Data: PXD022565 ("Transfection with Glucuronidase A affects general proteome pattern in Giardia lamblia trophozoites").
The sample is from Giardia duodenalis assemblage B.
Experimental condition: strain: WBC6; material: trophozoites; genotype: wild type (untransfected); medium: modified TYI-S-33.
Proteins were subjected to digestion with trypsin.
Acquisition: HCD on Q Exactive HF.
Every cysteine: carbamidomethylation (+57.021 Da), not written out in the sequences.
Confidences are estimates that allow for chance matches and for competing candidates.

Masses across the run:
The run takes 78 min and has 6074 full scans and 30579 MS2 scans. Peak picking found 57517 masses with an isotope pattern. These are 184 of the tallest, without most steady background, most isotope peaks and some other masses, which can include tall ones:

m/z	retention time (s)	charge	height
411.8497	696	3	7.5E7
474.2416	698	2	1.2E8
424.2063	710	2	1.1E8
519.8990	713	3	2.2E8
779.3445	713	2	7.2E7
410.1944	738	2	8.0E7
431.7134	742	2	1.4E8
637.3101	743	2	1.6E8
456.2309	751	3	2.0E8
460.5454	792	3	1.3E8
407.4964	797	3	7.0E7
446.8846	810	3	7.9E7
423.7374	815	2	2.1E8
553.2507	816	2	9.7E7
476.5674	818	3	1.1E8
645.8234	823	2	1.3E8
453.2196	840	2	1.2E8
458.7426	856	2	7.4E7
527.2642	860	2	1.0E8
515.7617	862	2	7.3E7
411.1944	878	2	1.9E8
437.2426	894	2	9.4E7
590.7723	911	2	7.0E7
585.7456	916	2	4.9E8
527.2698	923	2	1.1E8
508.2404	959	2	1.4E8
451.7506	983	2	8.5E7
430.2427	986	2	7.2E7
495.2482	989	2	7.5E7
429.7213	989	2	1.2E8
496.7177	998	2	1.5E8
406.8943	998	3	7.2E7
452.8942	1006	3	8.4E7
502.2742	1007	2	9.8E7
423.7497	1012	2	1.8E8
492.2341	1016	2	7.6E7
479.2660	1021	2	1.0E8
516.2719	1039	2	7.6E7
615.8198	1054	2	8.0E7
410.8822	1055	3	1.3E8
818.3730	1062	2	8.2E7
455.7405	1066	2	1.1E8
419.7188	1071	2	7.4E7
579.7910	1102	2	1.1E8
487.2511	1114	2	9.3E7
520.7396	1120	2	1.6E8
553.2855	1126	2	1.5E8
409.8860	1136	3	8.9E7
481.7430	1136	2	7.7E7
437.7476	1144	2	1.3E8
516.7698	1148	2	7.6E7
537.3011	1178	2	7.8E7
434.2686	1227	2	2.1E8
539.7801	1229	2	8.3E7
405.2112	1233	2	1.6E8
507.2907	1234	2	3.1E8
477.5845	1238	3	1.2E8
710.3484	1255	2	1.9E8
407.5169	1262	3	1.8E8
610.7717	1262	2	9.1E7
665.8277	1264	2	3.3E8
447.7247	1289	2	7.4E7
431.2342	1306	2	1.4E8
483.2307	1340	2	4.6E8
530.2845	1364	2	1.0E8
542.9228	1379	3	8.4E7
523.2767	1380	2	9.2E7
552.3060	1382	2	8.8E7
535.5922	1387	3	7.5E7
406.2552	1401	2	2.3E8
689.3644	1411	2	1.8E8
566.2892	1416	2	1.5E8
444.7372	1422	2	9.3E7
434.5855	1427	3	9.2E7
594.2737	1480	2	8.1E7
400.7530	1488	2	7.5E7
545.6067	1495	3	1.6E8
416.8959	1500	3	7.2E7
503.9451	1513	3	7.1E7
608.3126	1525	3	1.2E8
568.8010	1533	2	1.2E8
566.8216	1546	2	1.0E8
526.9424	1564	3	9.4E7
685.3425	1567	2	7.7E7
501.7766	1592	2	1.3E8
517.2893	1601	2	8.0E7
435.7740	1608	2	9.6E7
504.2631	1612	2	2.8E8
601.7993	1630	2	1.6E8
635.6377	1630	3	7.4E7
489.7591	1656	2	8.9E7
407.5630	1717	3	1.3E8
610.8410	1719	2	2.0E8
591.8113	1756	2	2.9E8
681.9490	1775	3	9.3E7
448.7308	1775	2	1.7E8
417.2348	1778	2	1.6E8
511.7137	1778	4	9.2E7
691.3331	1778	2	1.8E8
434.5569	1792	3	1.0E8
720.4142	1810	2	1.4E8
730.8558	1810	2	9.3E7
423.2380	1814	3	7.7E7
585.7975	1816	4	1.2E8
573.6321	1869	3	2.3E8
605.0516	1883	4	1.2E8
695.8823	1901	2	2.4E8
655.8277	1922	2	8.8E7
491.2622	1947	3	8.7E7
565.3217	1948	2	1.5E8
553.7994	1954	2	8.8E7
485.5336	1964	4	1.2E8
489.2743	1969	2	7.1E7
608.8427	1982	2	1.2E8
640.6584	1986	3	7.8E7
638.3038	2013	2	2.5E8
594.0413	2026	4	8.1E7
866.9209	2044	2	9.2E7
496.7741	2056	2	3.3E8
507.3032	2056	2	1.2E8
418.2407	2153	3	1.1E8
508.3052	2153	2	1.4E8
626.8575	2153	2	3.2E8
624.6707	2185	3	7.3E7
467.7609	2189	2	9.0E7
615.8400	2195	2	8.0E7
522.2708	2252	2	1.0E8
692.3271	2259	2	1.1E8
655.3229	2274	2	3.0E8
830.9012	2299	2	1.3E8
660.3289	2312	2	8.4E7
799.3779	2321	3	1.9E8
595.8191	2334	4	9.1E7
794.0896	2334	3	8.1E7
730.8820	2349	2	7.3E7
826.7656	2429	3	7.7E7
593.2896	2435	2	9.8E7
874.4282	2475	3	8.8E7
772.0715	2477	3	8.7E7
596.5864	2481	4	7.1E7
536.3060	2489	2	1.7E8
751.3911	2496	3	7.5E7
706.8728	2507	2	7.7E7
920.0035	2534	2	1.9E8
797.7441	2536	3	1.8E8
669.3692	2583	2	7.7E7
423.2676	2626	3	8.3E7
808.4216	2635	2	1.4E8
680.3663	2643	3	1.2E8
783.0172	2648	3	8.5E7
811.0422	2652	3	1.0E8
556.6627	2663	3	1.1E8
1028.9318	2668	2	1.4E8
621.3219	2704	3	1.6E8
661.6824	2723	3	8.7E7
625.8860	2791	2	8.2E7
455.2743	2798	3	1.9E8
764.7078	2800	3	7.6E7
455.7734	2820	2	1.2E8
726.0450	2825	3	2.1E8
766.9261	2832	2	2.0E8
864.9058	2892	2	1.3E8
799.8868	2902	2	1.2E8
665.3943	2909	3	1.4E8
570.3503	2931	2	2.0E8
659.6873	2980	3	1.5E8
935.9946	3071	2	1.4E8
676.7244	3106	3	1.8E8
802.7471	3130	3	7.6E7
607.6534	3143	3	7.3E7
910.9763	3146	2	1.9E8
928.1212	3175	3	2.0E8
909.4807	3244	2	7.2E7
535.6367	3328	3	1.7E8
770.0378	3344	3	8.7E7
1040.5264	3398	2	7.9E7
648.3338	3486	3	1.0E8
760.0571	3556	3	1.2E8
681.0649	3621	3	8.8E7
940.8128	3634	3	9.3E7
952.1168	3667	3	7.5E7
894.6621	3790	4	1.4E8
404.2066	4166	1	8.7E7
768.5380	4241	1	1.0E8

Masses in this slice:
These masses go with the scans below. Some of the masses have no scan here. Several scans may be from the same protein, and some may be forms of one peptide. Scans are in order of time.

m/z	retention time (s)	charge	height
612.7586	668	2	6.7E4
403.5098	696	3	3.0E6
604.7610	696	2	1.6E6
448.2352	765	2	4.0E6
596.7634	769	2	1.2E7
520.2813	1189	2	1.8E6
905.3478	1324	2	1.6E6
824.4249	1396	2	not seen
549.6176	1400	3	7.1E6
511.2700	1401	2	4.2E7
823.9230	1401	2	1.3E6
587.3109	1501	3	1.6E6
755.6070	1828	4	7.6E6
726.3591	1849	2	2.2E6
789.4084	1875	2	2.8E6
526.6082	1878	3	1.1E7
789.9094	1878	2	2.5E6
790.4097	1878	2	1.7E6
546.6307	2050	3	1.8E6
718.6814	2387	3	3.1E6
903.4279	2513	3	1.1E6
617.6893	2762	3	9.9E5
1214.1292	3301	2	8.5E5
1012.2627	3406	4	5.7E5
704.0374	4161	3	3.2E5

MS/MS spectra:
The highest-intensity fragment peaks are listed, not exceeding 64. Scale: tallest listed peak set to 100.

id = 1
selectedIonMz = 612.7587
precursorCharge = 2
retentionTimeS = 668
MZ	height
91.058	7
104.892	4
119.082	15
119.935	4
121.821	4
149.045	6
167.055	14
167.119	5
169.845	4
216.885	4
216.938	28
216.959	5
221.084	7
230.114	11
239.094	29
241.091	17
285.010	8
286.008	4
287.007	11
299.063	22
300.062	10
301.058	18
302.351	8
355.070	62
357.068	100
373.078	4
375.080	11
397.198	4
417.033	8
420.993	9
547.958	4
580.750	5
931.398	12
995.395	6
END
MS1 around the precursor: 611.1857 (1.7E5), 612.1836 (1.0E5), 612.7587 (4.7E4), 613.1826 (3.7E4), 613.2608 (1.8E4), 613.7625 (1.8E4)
Peak labels: 995.40 y9, 230.11 b2 +TQ
Best candidate: TQGTGSM[Oxidation]SHM[Oxidation]R
Probability: 0.60

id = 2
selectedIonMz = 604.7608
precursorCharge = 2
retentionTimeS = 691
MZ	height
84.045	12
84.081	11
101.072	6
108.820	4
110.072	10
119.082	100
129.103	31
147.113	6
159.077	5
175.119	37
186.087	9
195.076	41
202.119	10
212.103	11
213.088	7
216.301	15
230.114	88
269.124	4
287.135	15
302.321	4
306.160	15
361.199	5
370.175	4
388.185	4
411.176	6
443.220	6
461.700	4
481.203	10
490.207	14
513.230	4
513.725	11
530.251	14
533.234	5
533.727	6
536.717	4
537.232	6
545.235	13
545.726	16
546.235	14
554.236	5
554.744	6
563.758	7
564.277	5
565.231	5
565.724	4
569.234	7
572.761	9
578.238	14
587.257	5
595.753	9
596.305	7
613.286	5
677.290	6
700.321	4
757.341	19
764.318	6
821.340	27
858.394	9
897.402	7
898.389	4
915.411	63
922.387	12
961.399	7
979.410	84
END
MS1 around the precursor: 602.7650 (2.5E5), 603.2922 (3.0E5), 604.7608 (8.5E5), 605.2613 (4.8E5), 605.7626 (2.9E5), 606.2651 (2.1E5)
Peak labels: 175.12 y1 +R, 306.16 y2 +M, 443.22 y3 +H, 530.25 y4 +S, 677.29 y5 +M[Oxidation], 764.32 y6 +S, 821.34 y7 +G, 411.18 y7++, 922.39 y8 +T, 461.70 y8++, 979.41 y9 +G, 490.21 y9++, 554.24 y10++ +Q, 230.11 b2 +TQ, 287.14 b3 +G, 388.19 b4 +T, 513.23 y4-NH3, 613.29 y5-CH4SO, 700.32 y6-CH4SO, 757.34 y7-CH4SO, 858.39 y8-CH4SO, 915.41 y9-CH4SO, 961.40 y9-H2O, 481.20 y9-H2O++, 545.24 y10-H2O++, 545.73 y10-NH3++, 212.10 b2-H2O, 213.09 b2-NH3, 269.12 b3-H2O, 370.18 b4-H2O, 202.12 a2, 572.76 precursor-CH4SO++, 595.75 precursor-H2O++, 159.08 internal GT, 186.09 internal QG, 84.05 imm(Q-NH3), 101.07 imm(Q), 110.07 imm(H)
Best candidate: TQGTGSM[Oxidation]SHMR
Probability: 0.99

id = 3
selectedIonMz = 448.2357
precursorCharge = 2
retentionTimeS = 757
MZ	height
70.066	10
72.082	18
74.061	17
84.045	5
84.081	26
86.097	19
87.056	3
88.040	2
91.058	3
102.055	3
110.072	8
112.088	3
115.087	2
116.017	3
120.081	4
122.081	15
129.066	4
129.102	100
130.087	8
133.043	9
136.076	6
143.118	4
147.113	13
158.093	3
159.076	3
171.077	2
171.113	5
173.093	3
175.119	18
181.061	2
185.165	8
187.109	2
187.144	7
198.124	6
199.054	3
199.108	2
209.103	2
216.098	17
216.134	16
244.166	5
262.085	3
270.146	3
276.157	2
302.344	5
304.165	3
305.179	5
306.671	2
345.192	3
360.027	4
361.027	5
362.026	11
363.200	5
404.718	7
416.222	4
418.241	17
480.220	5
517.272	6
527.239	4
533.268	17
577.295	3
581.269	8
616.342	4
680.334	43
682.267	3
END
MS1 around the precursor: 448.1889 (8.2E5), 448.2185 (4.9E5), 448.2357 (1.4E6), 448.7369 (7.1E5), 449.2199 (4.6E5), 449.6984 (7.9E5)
Peak labels: 175.12 y1 +R, 418.24 y4 +ATA, 533.27 y5 +D, 680.33 y6 +F, 404.72 y7++ +K, 216.13 b2 +SK, 363.20 b3 +F, 158.09 y1-NH3, 198.12 b2-H2O, 199.11 b2-NH3, 345.19 b3-H2O, 74.06 imm(T), 84.08 imm(K-NH3), 88.04 imm(D), 112.09 imm(R-NH3), 120.08 imm(F)
Best candidate: SKFDATAR
Probability: 0.99

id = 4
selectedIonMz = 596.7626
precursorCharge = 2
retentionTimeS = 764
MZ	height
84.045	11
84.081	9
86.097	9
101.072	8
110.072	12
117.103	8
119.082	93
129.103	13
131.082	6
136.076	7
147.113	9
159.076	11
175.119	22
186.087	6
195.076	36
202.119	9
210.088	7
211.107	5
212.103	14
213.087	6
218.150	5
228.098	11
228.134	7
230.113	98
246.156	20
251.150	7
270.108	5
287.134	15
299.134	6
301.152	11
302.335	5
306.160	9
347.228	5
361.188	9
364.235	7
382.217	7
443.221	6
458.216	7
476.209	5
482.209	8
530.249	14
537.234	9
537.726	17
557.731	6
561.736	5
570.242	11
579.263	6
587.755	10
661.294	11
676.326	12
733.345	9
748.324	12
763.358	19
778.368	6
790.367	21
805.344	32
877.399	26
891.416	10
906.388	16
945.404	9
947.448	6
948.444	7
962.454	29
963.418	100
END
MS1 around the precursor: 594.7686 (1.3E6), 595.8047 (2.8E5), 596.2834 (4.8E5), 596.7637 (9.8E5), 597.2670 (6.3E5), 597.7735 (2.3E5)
Against scan 2, the neutral mass is about 16.00 Da lighter. Shared peaks include that scan's b2, b3, y1, y2, y3 and y4. Moved by the same mass: that scan's y5 to 661.29, y6 to 748.32, y7 to 805.34, y8 to 906.39, y9 to 963.42.
Peak labels: 175.12 y1 +R, 306.16 y2 +M, 443.22 y3 +H, 530.25 y4 +S, 661.29 y5 +M, 748.32 y6 +S, 805.34 y7 +G, 906.39 y8 +T, 963.42 y9 +G, 482.21 y9++, 230.11 b2 +TQ, 287.13 b3 +G, 945.40 y9-H2O, 537.23 y10-H2O++, 537.73 y10-NH3++, 212.10 b2-H2O, 213.09 b2-NH3, 270.11 b3-NH3, 202.12 a2, 587.76 precursor-H2O++, 186.09 internal QG, 84.05 imm(Q-NH3), 101.07 imm(Q), 110.07 imm(H)
Best candidate: TQGTGSMSHMR
Probability: 0.99
Further peaks fit a co-eluting peptide: GTSASGGGEVTDR (2+), giving 159.08 b2, 676.33 y6, 733.35 y7, 790.37 y8, 877.40 y9, 948.44 y10

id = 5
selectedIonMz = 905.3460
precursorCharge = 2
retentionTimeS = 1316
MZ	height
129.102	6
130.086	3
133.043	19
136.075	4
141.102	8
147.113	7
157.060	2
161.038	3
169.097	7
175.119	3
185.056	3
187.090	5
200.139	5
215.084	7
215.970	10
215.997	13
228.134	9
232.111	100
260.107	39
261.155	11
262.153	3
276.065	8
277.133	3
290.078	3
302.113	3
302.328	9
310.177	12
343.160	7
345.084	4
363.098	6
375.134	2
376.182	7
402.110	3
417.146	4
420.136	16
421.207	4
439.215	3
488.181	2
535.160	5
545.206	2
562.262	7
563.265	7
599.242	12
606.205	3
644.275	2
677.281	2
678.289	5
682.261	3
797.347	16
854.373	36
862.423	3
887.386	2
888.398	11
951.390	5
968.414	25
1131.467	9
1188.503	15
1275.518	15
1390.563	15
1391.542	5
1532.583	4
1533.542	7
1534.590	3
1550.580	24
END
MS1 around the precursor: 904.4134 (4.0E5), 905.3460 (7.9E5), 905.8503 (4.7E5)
Peak labels: 147.11 y1 +K, 310.18 y2 +Y, 439.22 y3 +E, 599.24 y4 +C, 797.35 y6 +PT, 854.37 y7 +G, 968.41 y8 +N, 1131.47 y9 +Y, 1188.50 y10 +G, 1275.52 y11 +S, 1390.56 y12 +D, 1550.58 y13 +C, 260.11 b2 +CV, 420.14 b3 +C, 535.16 b4 +D, 129.10 y1-H2O, 130.09 y1-NH3, 421.21 y3-H2O, 951.39 y8-NH3, 1532.58 y13-H2O, 1533.54 y13-NH3, 133.04 a1, 232.11 a2, 276.07 internal CD, 290.08 internal CE, 345.08 internal CDS-H2O, 363.10 internal CDS, 375.13 internal VCD, 488.18 internal PTCE, 136.08 imm(Y)
Best candidate: CVCDSGYNGPTCEYK
Probability: 0.99

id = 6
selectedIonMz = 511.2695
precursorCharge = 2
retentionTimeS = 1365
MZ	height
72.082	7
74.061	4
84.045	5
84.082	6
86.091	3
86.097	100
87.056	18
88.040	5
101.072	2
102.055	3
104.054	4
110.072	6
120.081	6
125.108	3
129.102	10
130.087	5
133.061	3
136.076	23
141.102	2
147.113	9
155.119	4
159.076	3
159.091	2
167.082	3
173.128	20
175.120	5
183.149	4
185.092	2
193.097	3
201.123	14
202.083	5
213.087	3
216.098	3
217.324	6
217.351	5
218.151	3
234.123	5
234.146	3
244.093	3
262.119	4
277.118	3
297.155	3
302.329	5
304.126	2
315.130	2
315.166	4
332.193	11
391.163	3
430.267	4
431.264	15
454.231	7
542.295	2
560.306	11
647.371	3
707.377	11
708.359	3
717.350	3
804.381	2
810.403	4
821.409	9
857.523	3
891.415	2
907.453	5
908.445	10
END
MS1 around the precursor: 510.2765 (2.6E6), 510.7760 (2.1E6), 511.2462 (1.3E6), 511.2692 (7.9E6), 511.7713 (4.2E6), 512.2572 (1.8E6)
Peak labels: 147.11 y1 +K, 218.15 y2 +A, 332.19 y3 +N, 431.26 y4 +V, 560.31 y5 +E, 707.38 y6 +F, 821.41 y7 +N, 908.45 y8 +S, 201.12 b2 +LS, 315.17 b3 +N, 804.38 b7, 129.10 y1-H2O, 130.09 y1-NH3, 542.30 y5-H2O, 891.42 y8-NH3, 297.16 b3-H2O, 173.13 a2, 202.08 internal SN, 234.12 internal NF-CO, 262.12 internal NF, 277.12 internal FE, 391.16 internal NFE, 72.08 imm(V), 84.05 imm(E-H2O), 84.08 imm(K-NH3), 86.10 imm(L/I), 87.06 imm(N), 102.06 imm(E), 120.08 imm(F)
Best candidate: LSNFEVNAK
Probability: 0.99

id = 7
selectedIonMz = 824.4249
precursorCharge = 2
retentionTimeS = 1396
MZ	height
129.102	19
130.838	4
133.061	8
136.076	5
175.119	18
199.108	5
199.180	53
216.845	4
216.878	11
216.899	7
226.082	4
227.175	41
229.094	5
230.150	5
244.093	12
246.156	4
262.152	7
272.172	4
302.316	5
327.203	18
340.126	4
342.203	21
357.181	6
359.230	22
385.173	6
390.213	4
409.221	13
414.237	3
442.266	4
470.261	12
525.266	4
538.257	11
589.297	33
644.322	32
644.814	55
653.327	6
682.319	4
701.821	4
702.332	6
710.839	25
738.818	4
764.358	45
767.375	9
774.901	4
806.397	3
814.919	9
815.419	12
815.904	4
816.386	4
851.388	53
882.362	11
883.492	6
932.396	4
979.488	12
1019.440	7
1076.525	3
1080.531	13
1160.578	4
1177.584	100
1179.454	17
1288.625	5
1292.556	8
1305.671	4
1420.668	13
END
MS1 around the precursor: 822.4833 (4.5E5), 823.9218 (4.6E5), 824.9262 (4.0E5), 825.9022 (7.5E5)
Peak labels: 175.12 y1 +R, 246.16 y2 +A, 409.22 y3 +Y, 538.26 y4 +E, 764.36 y6 +PE, 851.39 y7 +S, 979.49 y8 +K, 1080.53 y9 +T, 1177.58 y10 +P, 589.30 y10++, 653.33 y11++ +Q, 1420.67 y12 +D, 710.84 y12++, 767.38 y13++ +I, 227.18 b2 +LI, 342.20 b3 +D, 470.26 b4 +Q, 883.49 b8, 1288.63 y11-NH3, 644.32 y11-H2O++, 644.81 y11-NH3++, 702.33 y12-NH3++, 199.18 a2, 442.27 a4, 814.92 precursor-H2O++, 199.11 internal PT, 230.15 internal TK, 244.09 internal DQ, 327.20 internal PTK, 414.24 internal PTKS, 136.08 imm(Y), 815.42 precursor-H2O++ 13C
Best candidate: LIDQPTKSPEEYAR at M+1
Probability: 0.99

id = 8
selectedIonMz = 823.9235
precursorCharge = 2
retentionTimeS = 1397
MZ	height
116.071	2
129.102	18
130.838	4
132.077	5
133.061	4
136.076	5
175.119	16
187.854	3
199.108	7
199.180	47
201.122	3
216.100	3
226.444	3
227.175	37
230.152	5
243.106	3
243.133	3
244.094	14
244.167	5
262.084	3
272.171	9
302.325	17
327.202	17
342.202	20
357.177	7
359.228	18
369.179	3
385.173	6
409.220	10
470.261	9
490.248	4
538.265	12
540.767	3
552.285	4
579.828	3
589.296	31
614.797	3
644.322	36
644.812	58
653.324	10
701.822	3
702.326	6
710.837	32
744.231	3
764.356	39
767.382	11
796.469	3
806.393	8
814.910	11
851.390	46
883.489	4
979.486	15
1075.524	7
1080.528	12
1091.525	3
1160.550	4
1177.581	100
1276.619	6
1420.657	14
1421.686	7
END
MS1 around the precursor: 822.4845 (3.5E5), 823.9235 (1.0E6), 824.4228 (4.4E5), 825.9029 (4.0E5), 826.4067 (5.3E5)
Peak labels: 175.12 y1 +R, 409.22 y3 +YA, 538.27 y4 +E, 764.36 y6 +PE, 851.39 y7 +S, 979.49 y8 +K, 490.25 y8++, 1080.53 y9 +T, 540.77 y9++, 1177.58 y10 +P, 589.30 y10++, 653.32 y11++ +Q, 1420.66 y12 +D, 710.84 y12++, 767.38 y13++ +I, 227.18 b2 +LI, 342.20 b3 +D, 470.26 b4 +Q, 883.49 b8, 1160.55 y10-NH3, 644.32 y11-H2O++, 644.81 y11-NH3++, 702.33 y12-NH3++, 199.18 a2, 814.91 precursor-H2O++, 199.11 internal PT, 216.10 internal DQ-CO, 230.15 internal TK, 244.09 internal DQ, 327.20 internal PTK, 357.18 internal IDQ, 136.08 imm(Y)
Best candidate: LIDQPTKSPEEYAR
Probability: 0.99

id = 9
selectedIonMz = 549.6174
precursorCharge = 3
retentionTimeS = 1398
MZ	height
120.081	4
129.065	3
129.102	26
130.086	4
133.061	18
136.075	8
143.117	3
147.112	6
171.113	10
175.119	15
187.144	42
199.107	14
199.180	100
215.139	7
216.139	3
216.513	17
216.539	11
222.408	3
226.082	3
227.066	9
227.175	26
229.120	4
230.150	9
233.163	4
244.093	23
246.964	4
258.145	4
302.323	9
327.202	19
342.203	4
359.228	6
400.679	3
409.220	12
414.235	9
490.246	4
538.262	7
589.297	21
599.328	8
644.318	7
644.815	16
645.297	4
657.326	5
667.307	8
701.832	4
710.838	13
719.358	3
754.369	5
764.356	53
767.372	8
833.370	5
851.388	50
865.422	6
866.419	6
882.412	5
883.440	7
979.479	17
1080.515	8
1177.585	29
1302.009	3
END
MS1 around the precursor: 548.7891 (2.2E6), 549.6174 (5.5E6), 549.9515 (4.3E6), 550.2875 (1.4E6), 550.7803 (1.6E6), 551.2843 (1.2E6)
The same neutral mass as scan 8, in a different charge state and at about the same time. Shared peaks include scan 8's y4, y6, y7, y8, y8++, y10, y10++ and y12++.
Peak labels: 175.12 y1 +R, 409.22 y3 +YA, 538.26 y4 +E, 667.31 y5 +E, 764.36 y6 +P, 851.39 y7 +S, 979.48 y8 +K, 490.25 y8++, 1177.59 y10 +PT, 589.30 y10++, 710.84 y12++ +DQ, 227.18 b2 +LI, 342.20 b3 +D, 644.32 y11-H2O++, 644.82 y11-NH3++, 701.83 y12-H2O++, 199.18 a2, 171.11 internal PT-CO, 199.11 internal PT, 229.12 internal ID, 230.15 internal TK, 244.09 internal DQ, 327.20 internal PTK, 414.24 internal PTKS, 136.08 imm(Y)
Best candidate: LIDQPTKSPEEYAR
Probability: 0.99

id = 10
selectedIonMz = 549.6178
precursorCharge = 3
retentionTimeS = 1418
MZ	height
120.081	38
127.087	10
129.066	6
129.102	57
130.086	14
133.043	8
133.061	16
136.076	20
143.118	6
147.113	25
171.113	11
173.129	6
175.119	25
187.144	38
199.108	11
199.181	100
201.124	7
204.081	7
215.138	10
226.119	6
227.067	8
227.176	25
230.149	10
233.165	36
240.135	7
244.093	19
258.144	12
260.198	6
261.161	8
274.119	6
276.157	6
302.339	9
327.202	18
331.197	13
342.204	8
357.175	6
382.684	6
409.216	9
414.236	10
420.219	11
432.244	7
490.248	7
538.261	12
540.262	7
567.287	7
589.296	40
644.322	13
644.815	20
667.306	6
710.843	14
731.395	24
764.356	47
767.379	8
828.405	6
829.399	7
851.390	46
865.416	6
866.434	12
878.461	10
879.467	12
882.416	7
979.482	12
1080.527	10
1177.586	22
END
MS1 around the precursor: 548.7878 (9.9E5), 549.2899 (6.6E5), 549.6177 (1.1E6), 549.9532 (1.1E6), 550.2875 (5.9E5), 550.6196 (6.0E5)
The same neutral mass as scan 8, at another charge and at about the same time. Recurring here: that scan's y7, y8, y8++, y9, y10, y10++, y12++ and y13++.
Peak labels: 175.12 y1 +R, 409.22 y3 +YA, 538.26 y4 +E, 667.31 y5 +E, 764.36 y6 +P, 382.68 y6++, 851.39 y7 +S, 979.48 y8 +K, 490.25 y8++, 1080.53 y9 +T, 1177.59 y10 +P, 589.30 y10++, 710.84 y12++ +DQ, 767.38 y13++ +I, 227.18 b2 +LI, 342.20 b3 +D, 644.32 y11-H2O++, 644.82 y11-NH3++, 199.18 a2, 171.11 internal PT-CO, 199.11 internal PT, 226.12 internal QP, 230.15 internal TK, 244.09 internal DQ, 327.20 internal PTK, 357.18 internal IDQ, 414.24 internal PTKS, 136.08 imm(Y)
Best candidate: LIDQPTKSPEEYAR
Probability: 0.99

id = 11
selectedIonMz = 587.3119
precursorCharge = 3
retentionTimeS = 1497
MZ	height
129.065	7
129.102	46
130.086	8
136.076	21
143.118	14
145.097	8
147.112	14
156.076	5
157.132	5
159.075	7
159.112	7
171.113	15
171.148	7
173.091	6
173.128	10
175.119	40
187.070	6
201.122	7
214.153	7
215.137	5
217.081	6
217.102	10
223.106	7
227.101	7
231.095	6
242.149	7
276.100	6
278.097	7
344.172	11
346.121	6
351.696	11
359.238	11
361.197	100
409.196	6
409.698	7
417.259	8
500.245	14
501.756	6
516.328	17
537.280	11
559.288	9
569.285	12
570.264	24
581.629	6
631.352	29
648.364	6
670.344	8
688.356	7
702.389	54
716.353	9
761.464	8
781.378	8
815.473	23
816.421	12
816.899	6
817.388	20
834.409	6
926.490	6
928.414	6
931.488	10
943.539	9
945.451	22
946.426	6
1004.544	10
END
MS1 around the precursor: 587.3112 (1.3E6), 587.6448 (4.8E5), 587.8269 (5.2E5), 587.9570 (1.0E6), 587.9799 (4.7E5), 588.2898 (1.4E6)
Peak labels: 175.12 y1 +R, 417.26 y3 +NK, 516.33 y4 +V, 631.35 y5 +D, 702.39 y6 +A, 351.70 y6++, 815.47 y7 +L, 943.54 y8 +Q, 816.42 y14++, 173.09 b3++ +KSE, 688.36 b6 +EIT, 817.39 b7 +E, 409.20 b7++, 945.45 b8 +Q, 926.49 y8-NH3, 569.29 b5-H2O, 670.34 b6-H2O, 928.41 b8-NH3, 581.63 precursor-NH3+++, 346.12 internal SEE
Best candidate: KSEEITEQLADVNKR
Probability: 0.99

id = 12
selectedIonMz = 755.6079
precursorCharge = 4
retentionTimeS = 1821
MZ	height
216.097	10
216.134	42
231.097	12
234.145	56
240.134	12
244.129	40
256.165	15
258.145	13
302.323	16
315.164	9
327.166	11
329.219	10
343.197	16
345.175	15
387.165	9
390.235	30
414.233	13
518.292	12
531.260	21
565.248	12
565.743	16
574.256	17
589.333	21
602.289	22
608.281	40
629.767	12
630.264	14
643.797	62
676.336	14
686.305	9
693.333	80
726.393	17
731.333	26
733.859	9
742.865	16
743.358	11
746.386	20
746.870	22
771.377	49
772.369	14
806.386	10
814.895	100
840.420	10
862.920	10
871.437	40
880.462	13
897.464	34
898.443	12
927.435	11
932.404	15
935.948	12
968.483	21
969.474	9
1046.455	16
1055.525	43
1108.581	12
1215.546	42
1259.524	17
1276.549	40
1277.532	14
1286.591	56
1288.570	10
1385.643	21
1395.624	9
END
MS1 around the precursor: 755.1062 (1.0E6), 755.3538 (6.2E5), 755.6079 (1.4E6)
Peak labels: no assignments
Best candidate: no peptide assigned
Seems to contain ions of: SKEWAESNNTEISGVVACSAGNHAQGVSK (4+), giving 216.13 b2, 234.15 y2, 345.18 b3, 390.24 y4, 518.29 y5, 531.26 b4, 589.33 y6, 602.29 b5, 726.39 y7, 731.33 b6, 1046.46 b9, 1055.53 y11, 1215.55 y12, 1276.55 b11, 1286.59 y13

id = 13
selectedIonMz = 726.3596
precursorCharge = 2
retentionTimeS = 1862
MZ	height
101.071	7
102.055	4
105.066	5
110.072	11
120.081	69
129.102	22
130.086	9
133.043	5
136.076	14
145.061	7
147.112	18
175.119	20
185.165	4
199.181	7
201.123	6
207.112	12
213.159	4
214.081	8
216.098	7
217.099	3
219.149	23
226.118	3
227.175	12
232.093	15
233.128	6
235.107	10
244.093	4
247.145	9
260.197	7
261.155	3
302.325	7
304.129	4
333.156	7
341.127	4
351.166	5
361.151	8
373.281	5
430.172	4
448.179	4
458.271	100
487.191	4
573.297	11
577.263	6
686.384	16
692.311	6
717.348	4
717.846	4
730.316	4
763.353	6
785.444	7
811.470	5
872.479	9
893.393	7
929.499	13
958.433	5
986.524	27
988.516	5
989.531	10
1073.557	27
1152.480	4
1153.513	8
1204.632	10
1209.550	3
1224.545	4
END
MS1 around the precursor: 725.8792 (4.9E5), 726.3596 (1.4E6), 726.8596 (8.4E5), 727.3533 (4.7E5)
Peak labels: 175.12 y1 +R, 458.27 y4 +PSV, 573.30 y5 +D, 686.38 y6 +I, 785.44 y7 +V, 872.48 y8 +S, 929.50 y9 +G, 986.52 y10 +G, 1073.56 y11 +S, 145.06 b2 +SG, 232.09 b3 +S, 214.08 b3-H2O, 361.15 b4-H2O, 448.18 b5-H2O, 717.35 precursor-H2O++, 717.85 precursor-NH3++, 185.17 internal VI-CO, 207.11 internal SF-CO, 213.16 internal VI, 217.10 internal SF-H2O, 235.11 internal SF, 120.08 imm(F)
Best candidate: SGSFSGGSVIDPSVR
Probability: 0.99

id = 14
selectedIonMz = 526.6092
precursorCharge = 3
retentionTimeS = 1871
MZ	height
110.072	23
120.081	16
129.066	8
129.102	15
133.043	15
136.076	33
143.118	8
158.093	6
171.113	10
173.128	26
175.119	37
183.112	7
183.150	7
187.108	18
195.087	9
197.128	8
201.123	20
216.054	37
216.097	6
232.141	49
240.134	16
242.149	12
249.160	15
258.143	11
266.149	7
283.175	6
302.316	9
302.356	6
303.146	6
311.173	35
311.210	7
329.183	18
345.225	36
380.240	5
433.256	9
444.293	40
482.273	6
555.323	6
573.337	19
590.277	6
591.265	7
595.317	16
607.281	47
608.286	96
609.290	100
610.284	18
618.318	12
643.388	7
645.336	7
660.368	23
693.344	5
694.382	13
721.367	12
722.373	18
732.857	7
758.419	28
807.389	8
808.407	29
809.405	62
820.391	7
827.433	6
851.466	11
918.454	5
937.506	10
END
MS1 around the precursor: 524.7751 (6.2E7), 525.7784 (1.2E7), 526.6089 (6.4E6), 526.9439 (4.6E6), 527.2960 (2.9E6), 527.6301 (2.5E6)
Peak labels: 175.12 y1 +R, 345.23 y3 +GI, 444.29 y4 +V, 573.34 y5 +E, 660.37 y6 +S, 820.39 y7 +C, 433.26 b3 +LYR, 643.39 b5 +PL, 758.42 b6 +D, 918.45 b7 +C, 158.09 y1-NH3, 555.32 y5-H2O, 693.34 b12-H2O++, 249.16 a2, 482.27 internal RPLD, 133.04 imm(C(cam)), 136.08 imm(Y)
Best candidate: LYRPLDCSEVGIR
Probability: 0.99

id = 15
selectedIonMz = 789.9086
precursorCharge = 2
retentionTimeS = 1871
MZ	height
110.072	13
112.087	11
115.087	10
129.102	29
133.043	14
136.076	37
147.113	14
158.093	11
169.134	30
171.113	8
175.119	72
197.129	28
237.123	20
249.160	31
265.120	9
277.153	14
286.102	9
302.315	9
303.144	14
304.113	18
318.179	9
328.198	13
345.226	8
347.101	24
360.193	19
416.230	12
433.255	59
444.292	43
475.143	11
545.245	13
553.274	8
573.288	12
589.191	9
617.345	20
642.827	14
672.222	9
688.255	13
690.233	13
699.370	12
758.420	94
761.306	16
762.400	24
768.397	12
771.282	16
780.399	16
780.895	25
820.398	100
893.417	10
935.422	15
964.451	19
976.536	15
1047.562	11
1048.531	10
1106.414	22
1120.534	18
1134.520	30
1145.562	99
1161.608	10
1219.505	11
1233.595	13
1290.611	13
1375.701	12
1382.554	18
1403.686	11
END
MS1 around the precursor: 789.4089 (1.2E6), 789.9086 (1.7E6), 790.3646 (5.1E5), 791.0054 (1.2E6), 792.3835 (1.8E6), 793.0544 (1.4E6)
Peak labels: 175.12 y1 +R, 345.23 y3 +GI, 444.29 y4 +V, 820.40 y7 +CSE, 935.42 y8 +D, 1145.56 y10 +PL, 573.29 y10++, 277.15 b2 +LY, 433.26 b3 +R, 758.42 b6 +PLD, 1134.52 b9 +CSE, 1233.60 b10 +V, 1290.61 b11 +G, 1403.69 b12 +I, 158.09 y1-NH3, 328.20 y3-NH3, 642.83 y11-NH3++, 416.23 b3-NH3, 249.16 a2, 1375.70 a12, 780.40 precursor-H2O++, 780.90 precursor-NH3++, 171.11 internal GI, 112.09 imm(R-NH3), 133.04 imm(C(cam)), 136.08 imm(Y)
Best candidate: LYRPLDCSEVGIR at M+1
Probability: 0.99

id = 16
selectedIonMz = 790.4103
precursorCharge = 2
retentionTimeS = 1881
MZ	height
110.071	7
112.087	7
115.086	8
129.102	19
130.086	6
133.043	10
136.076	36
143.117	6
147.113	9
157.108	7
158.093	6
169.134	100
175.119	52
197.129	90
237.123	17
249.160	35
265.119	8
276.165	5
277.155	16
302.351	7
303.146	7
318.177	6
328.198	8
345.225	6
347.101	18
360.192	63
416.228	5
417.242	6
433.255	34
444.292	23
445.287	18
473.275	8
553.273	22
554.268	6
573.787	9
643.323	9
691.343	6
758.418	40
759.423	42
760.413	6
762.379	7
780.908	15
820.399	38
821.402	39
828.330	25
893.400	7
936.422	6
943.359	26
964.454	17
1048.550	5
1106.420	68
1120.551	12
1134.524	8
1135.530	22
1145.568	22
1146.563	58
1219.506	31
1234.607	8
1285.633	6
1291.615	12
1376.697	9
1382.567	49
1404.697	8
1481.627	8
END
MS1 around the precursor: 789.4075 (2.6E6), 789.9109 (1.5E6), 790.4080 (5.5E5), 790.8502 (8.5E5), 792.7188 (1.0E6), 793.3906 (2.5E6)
Peak labels: 175.12 y1 +R, 345.23 y3 +GI, 444.29 y4 +V, 820.40 y7 +CSE, 1145.57 y10 +PLD, 277.16 b2 +LY, 433.26 b3 +R, 758.42 b6 +PLD, 1134.52 b9 +CSE, 157.11 y1-H2O, 158.09 y1-NH3, 328.20 y3-NH3, 416.23 b3-NH3, 249.16 a2, 112.09 imm(R-NH3), 133.04 imm(C(cam)), 136.08 imm(Y), 759.42 b6 13C, 821.40 y7 13C, 1135.53 b9 13C, 1146.56 y10 13C
Best candidate: LYRPLDCSEVGIR at M+2
Probability: 0.99

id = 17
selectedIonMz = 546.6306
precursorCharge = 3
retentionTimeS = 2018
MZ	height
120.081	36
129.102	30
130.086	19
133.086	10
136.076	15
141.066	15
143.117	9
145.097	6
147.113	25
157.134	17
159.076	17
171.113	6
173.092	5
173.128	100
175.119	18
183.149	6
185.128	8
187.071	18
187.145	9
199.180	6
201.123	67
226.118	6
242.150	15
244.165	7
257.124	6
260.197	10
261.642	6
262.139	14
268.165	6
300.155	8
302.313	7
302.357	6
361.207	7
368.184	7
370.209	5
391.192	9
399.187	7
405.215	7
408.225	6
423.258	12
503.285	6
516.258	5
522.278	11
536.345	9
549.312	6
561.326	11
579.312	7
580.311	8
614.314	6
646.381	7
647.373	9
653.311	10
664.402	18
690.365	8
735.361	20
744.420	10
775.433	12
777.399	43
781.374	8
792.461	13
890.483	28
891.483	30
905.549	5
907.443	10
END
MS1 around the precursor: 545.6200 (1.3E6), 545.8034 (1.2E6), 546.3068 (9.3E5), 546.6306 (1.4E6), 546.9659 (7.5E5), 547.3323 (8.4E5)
Peak labels: 147.11 y1 +K, 503.29 y4 +NLE, 744.42 y6 +LQ, 522.28 b4, 261.64 b4++, 653.31 b5 +M, 781.37 b6 +Q, 391.19 b6++, 129.10 y1-H2O, 130.09 y1-NH3, 614.31 y5-NH3
Best candidate: LRHDMQLLQNLEK
Probability: 0.90
Further peaks fit a co-eluting peptide: ADLQQLYIK (2+), giving 187.07 b2, 260.20 y2, 300.16 b3, 423.26 y3, 536.35 y4, 664.40 y5, 792.46 y6, 905.55 y7

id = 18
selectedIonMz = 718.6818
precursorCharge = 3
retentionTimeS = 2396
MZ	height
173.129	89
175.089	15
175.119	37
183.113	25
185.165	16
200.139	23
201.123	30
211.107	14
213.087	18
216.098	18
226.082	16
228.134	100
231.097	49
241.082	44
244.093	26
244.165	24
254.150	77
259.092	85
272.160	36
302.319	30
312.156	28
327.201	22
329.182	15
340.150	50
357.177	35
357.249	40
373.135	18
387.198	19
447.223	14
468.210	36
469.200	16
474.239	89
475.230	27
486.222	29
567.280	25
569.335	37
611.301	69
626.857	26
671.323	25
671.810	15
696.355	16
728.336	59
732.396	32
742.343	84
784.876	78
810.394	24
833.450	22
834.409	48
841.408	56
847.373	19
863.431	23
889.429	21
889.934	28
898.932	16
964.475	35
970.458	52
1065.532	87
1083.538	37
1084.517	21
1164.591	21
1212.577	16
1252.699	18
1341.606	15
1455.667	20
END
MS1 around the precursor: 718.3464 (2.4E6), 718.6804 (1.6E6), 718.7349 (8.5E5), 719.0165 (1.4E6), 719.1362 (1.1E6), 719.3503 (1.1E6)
Peak labels: 175.12 y1 +R, 474.24 y4 +GQN, 611.30 y5 +H, 742.34 y6 +M, 841.41 y7 +V, 970.46 y8 +E, 1083.54 y9 +L, 1212.58 y10 +E, 1341.61 y11 +E, 671.32 y11++, 1455.67 y12 +N, 728.34 y12++, 784.88 y13++ +L, 834.41 y14++ +V, 259.09 b2 +EE, 486.22 b4 +VQ, 1065.53 y9-H2O, 889.43 y15-H2O++, 889.93 y15-NH3++, 241.08 b2-H2O, 340.15 b3-H2O, 468.21 b4-H2O, 469.20 b4-NH3, 567.28 b5-H2O, 231.10 a2, 200.14 internal VQ-CO, 216.10 internal NE-CO, 226.08 internal NE-H2O, 228.13 internal VQ, 244.09 internal NE, 327.20 internal VQV, 357.18 internal EVQ, 373.14 internal NEE
Best candidate: EEVQVLNEELEVMHGQNR at M+1
Probability: 0.99

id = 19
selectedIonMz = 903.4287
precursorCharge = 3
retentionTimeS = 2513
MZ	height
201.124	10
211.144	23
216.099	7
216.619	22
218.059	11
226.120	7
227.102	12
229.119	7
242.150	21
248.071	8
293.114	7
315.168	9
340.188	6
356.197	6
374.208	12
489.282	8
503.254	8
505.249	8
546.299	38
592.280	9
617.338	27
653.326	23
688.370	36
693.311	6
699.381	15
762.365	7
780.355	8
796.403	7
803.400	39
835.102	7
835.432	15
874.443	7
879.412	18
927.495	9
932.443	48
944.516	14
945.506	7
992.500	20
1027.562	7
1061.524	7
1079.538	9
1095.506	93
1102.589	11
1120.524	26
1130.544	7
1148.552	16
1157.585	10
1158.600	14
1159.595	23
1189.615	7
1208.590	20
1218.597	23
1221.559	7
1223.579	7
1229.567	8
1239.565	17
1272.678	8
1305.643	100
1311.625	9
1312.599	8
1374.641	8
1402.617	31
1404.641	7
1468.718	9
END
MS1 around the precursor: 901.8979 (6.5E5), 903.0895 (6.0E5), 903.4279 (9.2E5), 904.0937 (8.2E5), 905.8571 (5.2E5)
Peak labels: 489.28 y4, 546.30 y5 +G, 617.34 y6 +A, 688.37 y7 +A, 803.40 y8 +D, 932.44 y9 +E, 1095.51 y10 +Y, 1208.59 y11 +I, 1305.64 y12 +P, 653.33 y12++, 1468.72 y13 +Y, 218.06 b2 +GC, 693.31 b7, 780.36 b8 +S, 879.41 b9 +V, 992.50 b10 +I, 1079.54 b11 +S, 1239.57 b12 +C, 1402.62 b13 +Y, 1061.52 b11-H2O, 1221.56 b12-H2O, 201.12 internal IS, 211.14 internal PI, 216.10 internal AGS, 248.07 internal SC, 293.11 internal YE, 315.17 internal SLN, 374.21 internal YPI, 503.25 internal PIYE
Best candidate: GCVAPHASVISCYPIYEDAAGSLNR at M+1
Probability: 0.99

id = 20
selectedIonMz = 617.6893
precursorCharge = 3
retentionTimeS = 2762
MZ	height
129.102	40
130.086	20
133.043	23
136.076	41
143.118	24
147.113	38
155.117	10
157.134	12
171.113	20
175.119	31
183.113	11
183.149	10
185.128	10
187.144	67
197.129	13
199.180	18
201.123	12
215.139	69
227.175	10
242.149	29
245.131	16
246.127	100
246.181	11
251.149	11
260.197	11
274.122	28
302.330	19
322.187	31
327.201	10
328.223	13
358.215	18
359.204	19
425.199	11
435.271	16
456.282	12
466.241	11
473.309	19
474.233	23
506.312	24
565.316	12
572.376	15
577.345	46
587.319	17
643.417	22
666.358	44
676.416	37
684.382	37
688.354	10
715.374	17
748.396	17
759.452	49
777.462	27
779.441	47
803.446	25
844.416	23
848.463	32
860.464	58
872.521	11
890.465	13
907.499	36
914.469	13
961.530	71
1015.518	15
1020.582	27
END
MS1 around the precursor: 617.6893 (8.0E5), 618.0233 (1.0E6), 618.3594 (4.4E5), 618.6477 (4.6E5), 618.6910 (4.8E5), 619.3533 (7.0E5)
Peak labels: 147.11 y1 +K, 246.18 y2 +V, 473.31 y4 +NL, 572.38 y5 +V, 643.42 y6 +A, 803.45 y7 +C, 860.46 y8 +G, 185.13 b2 +AI, 322.19 b3 +H, 435.27 b4 +L, 506.31 b5 +A, 577.35 b6 +A, 676.42 b7 +V, 777.46 b8 +T, 129.10 y1-H2O, 130.09 y1-NH3, 456.28 y4-NH3, 759.45 b8-H2O, 157.13 a2, 242.15 internal AAV, 327.20 internal VNL, 133.04 imm(C(cam))
Best candidate: AIHLAAVTLTGCAVNLVK
Probability: 0.99

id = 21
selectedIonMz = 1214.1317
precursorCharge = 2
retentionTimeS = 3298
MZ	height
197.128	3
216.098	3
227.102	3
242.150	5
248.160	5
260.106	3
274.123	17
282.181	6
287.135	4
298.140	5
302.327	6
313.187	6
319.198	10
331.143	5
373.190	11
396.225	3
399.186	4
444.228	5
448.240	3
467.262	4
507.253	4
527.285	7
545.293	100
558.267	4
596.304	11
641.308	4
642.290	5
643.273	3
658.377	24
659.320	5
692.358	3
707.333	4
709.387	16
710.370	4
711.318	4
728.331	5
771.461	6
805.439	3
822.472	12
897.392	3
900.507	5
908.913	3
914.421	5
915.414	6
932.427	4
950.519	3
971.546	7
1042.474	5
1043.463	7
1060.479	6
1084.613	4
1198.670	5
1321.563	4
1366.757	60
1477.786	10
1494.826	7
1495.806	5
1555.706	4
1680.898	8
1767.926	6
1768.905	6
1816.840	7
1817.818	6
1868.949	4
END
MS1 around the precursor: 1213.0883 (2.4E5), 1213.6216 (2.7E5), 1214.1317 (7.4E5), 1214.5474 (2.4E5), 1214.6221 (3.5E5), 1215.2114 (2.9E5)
Peak labels: 248.16 y2 +TK, 319.20 y3 +A, 448.24 y4 +E, 545.29 y5 +P, 658.38 y6 +I, 771.46 y7 +I, 900.51 y8 +E, 971.55 y9 +A, 1084.61 y10 +L, 1198.67 y11 +N, 1366.76 y13 +PA, 1494.83 y14 +Q, 1680.90 y15 +W, 1767.93 y16 +S, 1868.95 y17 +T, 274.12 b2 +LC, 373.19 b3 +V, 444.23 b4 +A, 558.27 b5 +N, 659.32 b6 +T, 932.43 b8 +SW, 1060.48 b9 +Q, 527.29 y5-H2O, 1477.79 y14-NH3, 641.31 b6-H2O, 642.29 b6-NH3, 728.33 b7-H2O, 914.42 b8-H2O, 915.41 b8-NH3, 1042.47 b9-H2O, 1043.46 b9-NH3, 216.10 internal NT, 227.10 internal PE, 260.11 internal CV, 287.14 internal ANT, 298.14 internal PEA, 331.14 internal CVA, 396.23 internal PANL, 399.19 internal PEAT, 467.26 internal PANLA, 596.30 internal PANLAE
Best candidate: LCVANTSWQPANLAEIIPEATK at M+1
Probability: 0.99

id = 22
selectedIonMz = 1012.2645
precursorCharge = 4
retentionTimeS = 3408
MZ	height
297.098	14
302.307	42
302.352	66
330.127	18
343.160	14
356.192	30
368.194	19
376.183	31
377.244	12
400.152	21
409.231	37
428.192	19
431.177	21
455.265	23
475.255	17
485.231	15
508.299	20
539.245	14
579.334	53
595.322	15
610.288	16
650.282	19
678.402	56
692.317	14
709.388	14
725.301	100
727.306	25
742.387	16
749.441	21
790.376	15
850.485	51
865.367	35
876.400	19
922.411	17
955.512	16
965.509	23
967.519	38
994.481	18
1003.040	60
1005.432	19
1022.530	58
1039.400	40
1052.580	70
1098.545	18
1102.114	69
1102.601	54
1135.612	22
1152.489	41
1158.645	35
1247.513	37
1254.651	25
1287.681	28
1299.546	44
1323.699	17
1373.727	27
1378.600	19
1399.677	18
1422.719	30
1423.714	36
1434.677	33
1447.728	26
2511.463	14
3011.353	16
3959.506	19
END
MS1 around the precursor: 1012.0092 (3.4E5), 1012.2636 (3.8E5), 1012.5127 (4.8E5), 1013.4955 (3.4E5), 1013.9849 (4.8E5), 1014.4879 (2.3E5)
Peak labels: 409.23 y3 +HPR, 508.30 y4 +V, 579.33 y5 +A, 678.40 y6 +V, 749.44 y7 +A, 850.49 y8 +T, 965.51 y9 +D, 1022.53 y10 +G, 1135.61 y11 +I, 967.52 y18++, 1003.04 y19++ +A, 1052.58 y20++ +V, 1102.11 y21++ +V, 1158.65 y22++ +L, 1287.68 y24++ +EE, 1373.73 y26++ +TA, 539.25 b4, 610.29 b5 +A, 725.30 b6 +D, 1039.40 b9 +PGC, 1152.49 b10 +L, 1299.55 b11 +F, 650.28 b11++, 865.37 b15++, 330.13 internal AEE, 428.19 internal PGCL, 431.18 internal TAEE
Best candidate: LHQCADPGCLFTAEELVVATTRPETIIGDTAVAVHPR at M+1
Probability: 0.99

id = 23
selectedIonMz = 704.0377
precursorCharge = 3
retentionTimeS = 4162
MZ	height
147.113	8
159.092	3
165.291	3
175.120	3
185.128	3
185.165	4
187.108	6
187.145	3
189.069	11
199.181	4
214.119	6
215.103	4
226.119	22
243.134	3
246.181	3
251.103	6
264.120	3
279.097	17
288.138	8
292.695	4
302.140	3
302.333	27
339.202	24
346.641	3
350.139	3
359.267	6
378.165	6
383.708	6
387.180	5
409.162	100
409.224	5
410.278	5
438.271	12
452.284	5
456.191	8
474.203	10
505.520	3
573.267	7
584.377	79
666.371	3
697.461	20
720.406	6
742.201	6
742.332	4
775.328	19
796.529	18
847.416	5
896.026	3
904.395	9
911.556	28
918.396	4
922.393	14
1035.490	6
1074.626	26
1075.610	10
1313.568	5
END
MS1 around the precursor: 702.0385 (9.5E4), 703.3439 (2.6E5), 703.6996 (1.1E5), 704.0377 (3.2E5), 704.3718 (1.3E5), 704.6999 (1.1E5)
Peak labels: 147.11 y1 +K, 246.18 y2 +V, 359.27 y3 +L, 584.38 y5 +PQ, 292.70 y5++, 697.46 y6 +L, 796.53 y7 +V, 911.56 y8 +D, 1074.63 y9 +Y, 189.07 b2 +MG, 288.14 b3 +V, 474.20 b5 +AD, 573.27 b6 +V, 775.33 b8 +SD, 922.39 b9 +F, 1035.49 b10 +L, 1313.57 b12 +YD, 456.19 b5-H2O, 904.40 b9-H2O, 187.11 internal VS, 215.10 internal DV, 226.12 internal PQ, 251.10 internal YD-CO, 279.10 internal YD, 339.20 internal LPQ, 378.17 internal YDV, 438.27 internal VLPQ, 452.28 internal LPQL
Best candidate: MGVADVSDFLYDVLPQLVK at M+1
Probability: 0.99

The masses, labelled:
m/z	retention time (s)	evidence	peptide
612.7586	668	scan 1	TQGTGSM[Oxidation]SHM[Oxidation]R (uncertain)
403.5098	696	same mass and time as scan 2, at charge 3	TQGTGSM[Oxidation]SHMR
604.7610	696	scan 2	TQGTGSM[Oxidation]SHMR
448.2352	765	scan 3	SKFDATAR
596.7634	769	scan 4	TQGTGSMSHMR
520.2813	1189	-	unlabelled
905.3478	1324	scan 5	CVCDSGYNGPTCEYK
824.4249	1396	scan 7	LIDQPTKSPEEYAR at M+1
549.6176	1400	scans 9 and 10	LIDQPTKSPEEYAR
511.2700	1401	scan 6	LSNFEVNAK
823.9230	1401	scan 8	LIDQPTKSPEEYAR
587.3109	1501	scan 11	KSEEITEQLADVNKR
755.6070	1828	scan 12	unlabelled
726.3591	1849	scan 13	SGSFSGGSVIDPSVR
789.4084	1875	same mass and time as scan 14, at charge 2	LYRPLDCSEVGIR
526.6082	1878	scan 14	LYRPLDCSEVGIR
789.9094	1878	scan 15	LYRPLDCSEVGIR at M+1
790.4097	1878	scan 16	LYRPLDCSEVGIR at M+2
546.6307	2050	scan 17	LRHDMQLLQNLEK
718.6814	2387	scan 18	EEVQVLNEELEVMHGQNR at M+1
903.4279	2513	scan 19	GCVAPHASVISCYPIYEDAAGSLNR at M+1
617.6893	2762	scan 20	AIHLAAVTLTGCAVNLVK
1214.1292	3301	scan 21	LCVANTSWQPANLAEIIPEATK at M+1
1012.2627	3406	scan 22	LHQCADPGCLFTAEELVVATTRPETIIGDTAVAVHPR at M+1
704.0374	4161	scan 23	MGVADVSDFLYDVLPQLVK at M+1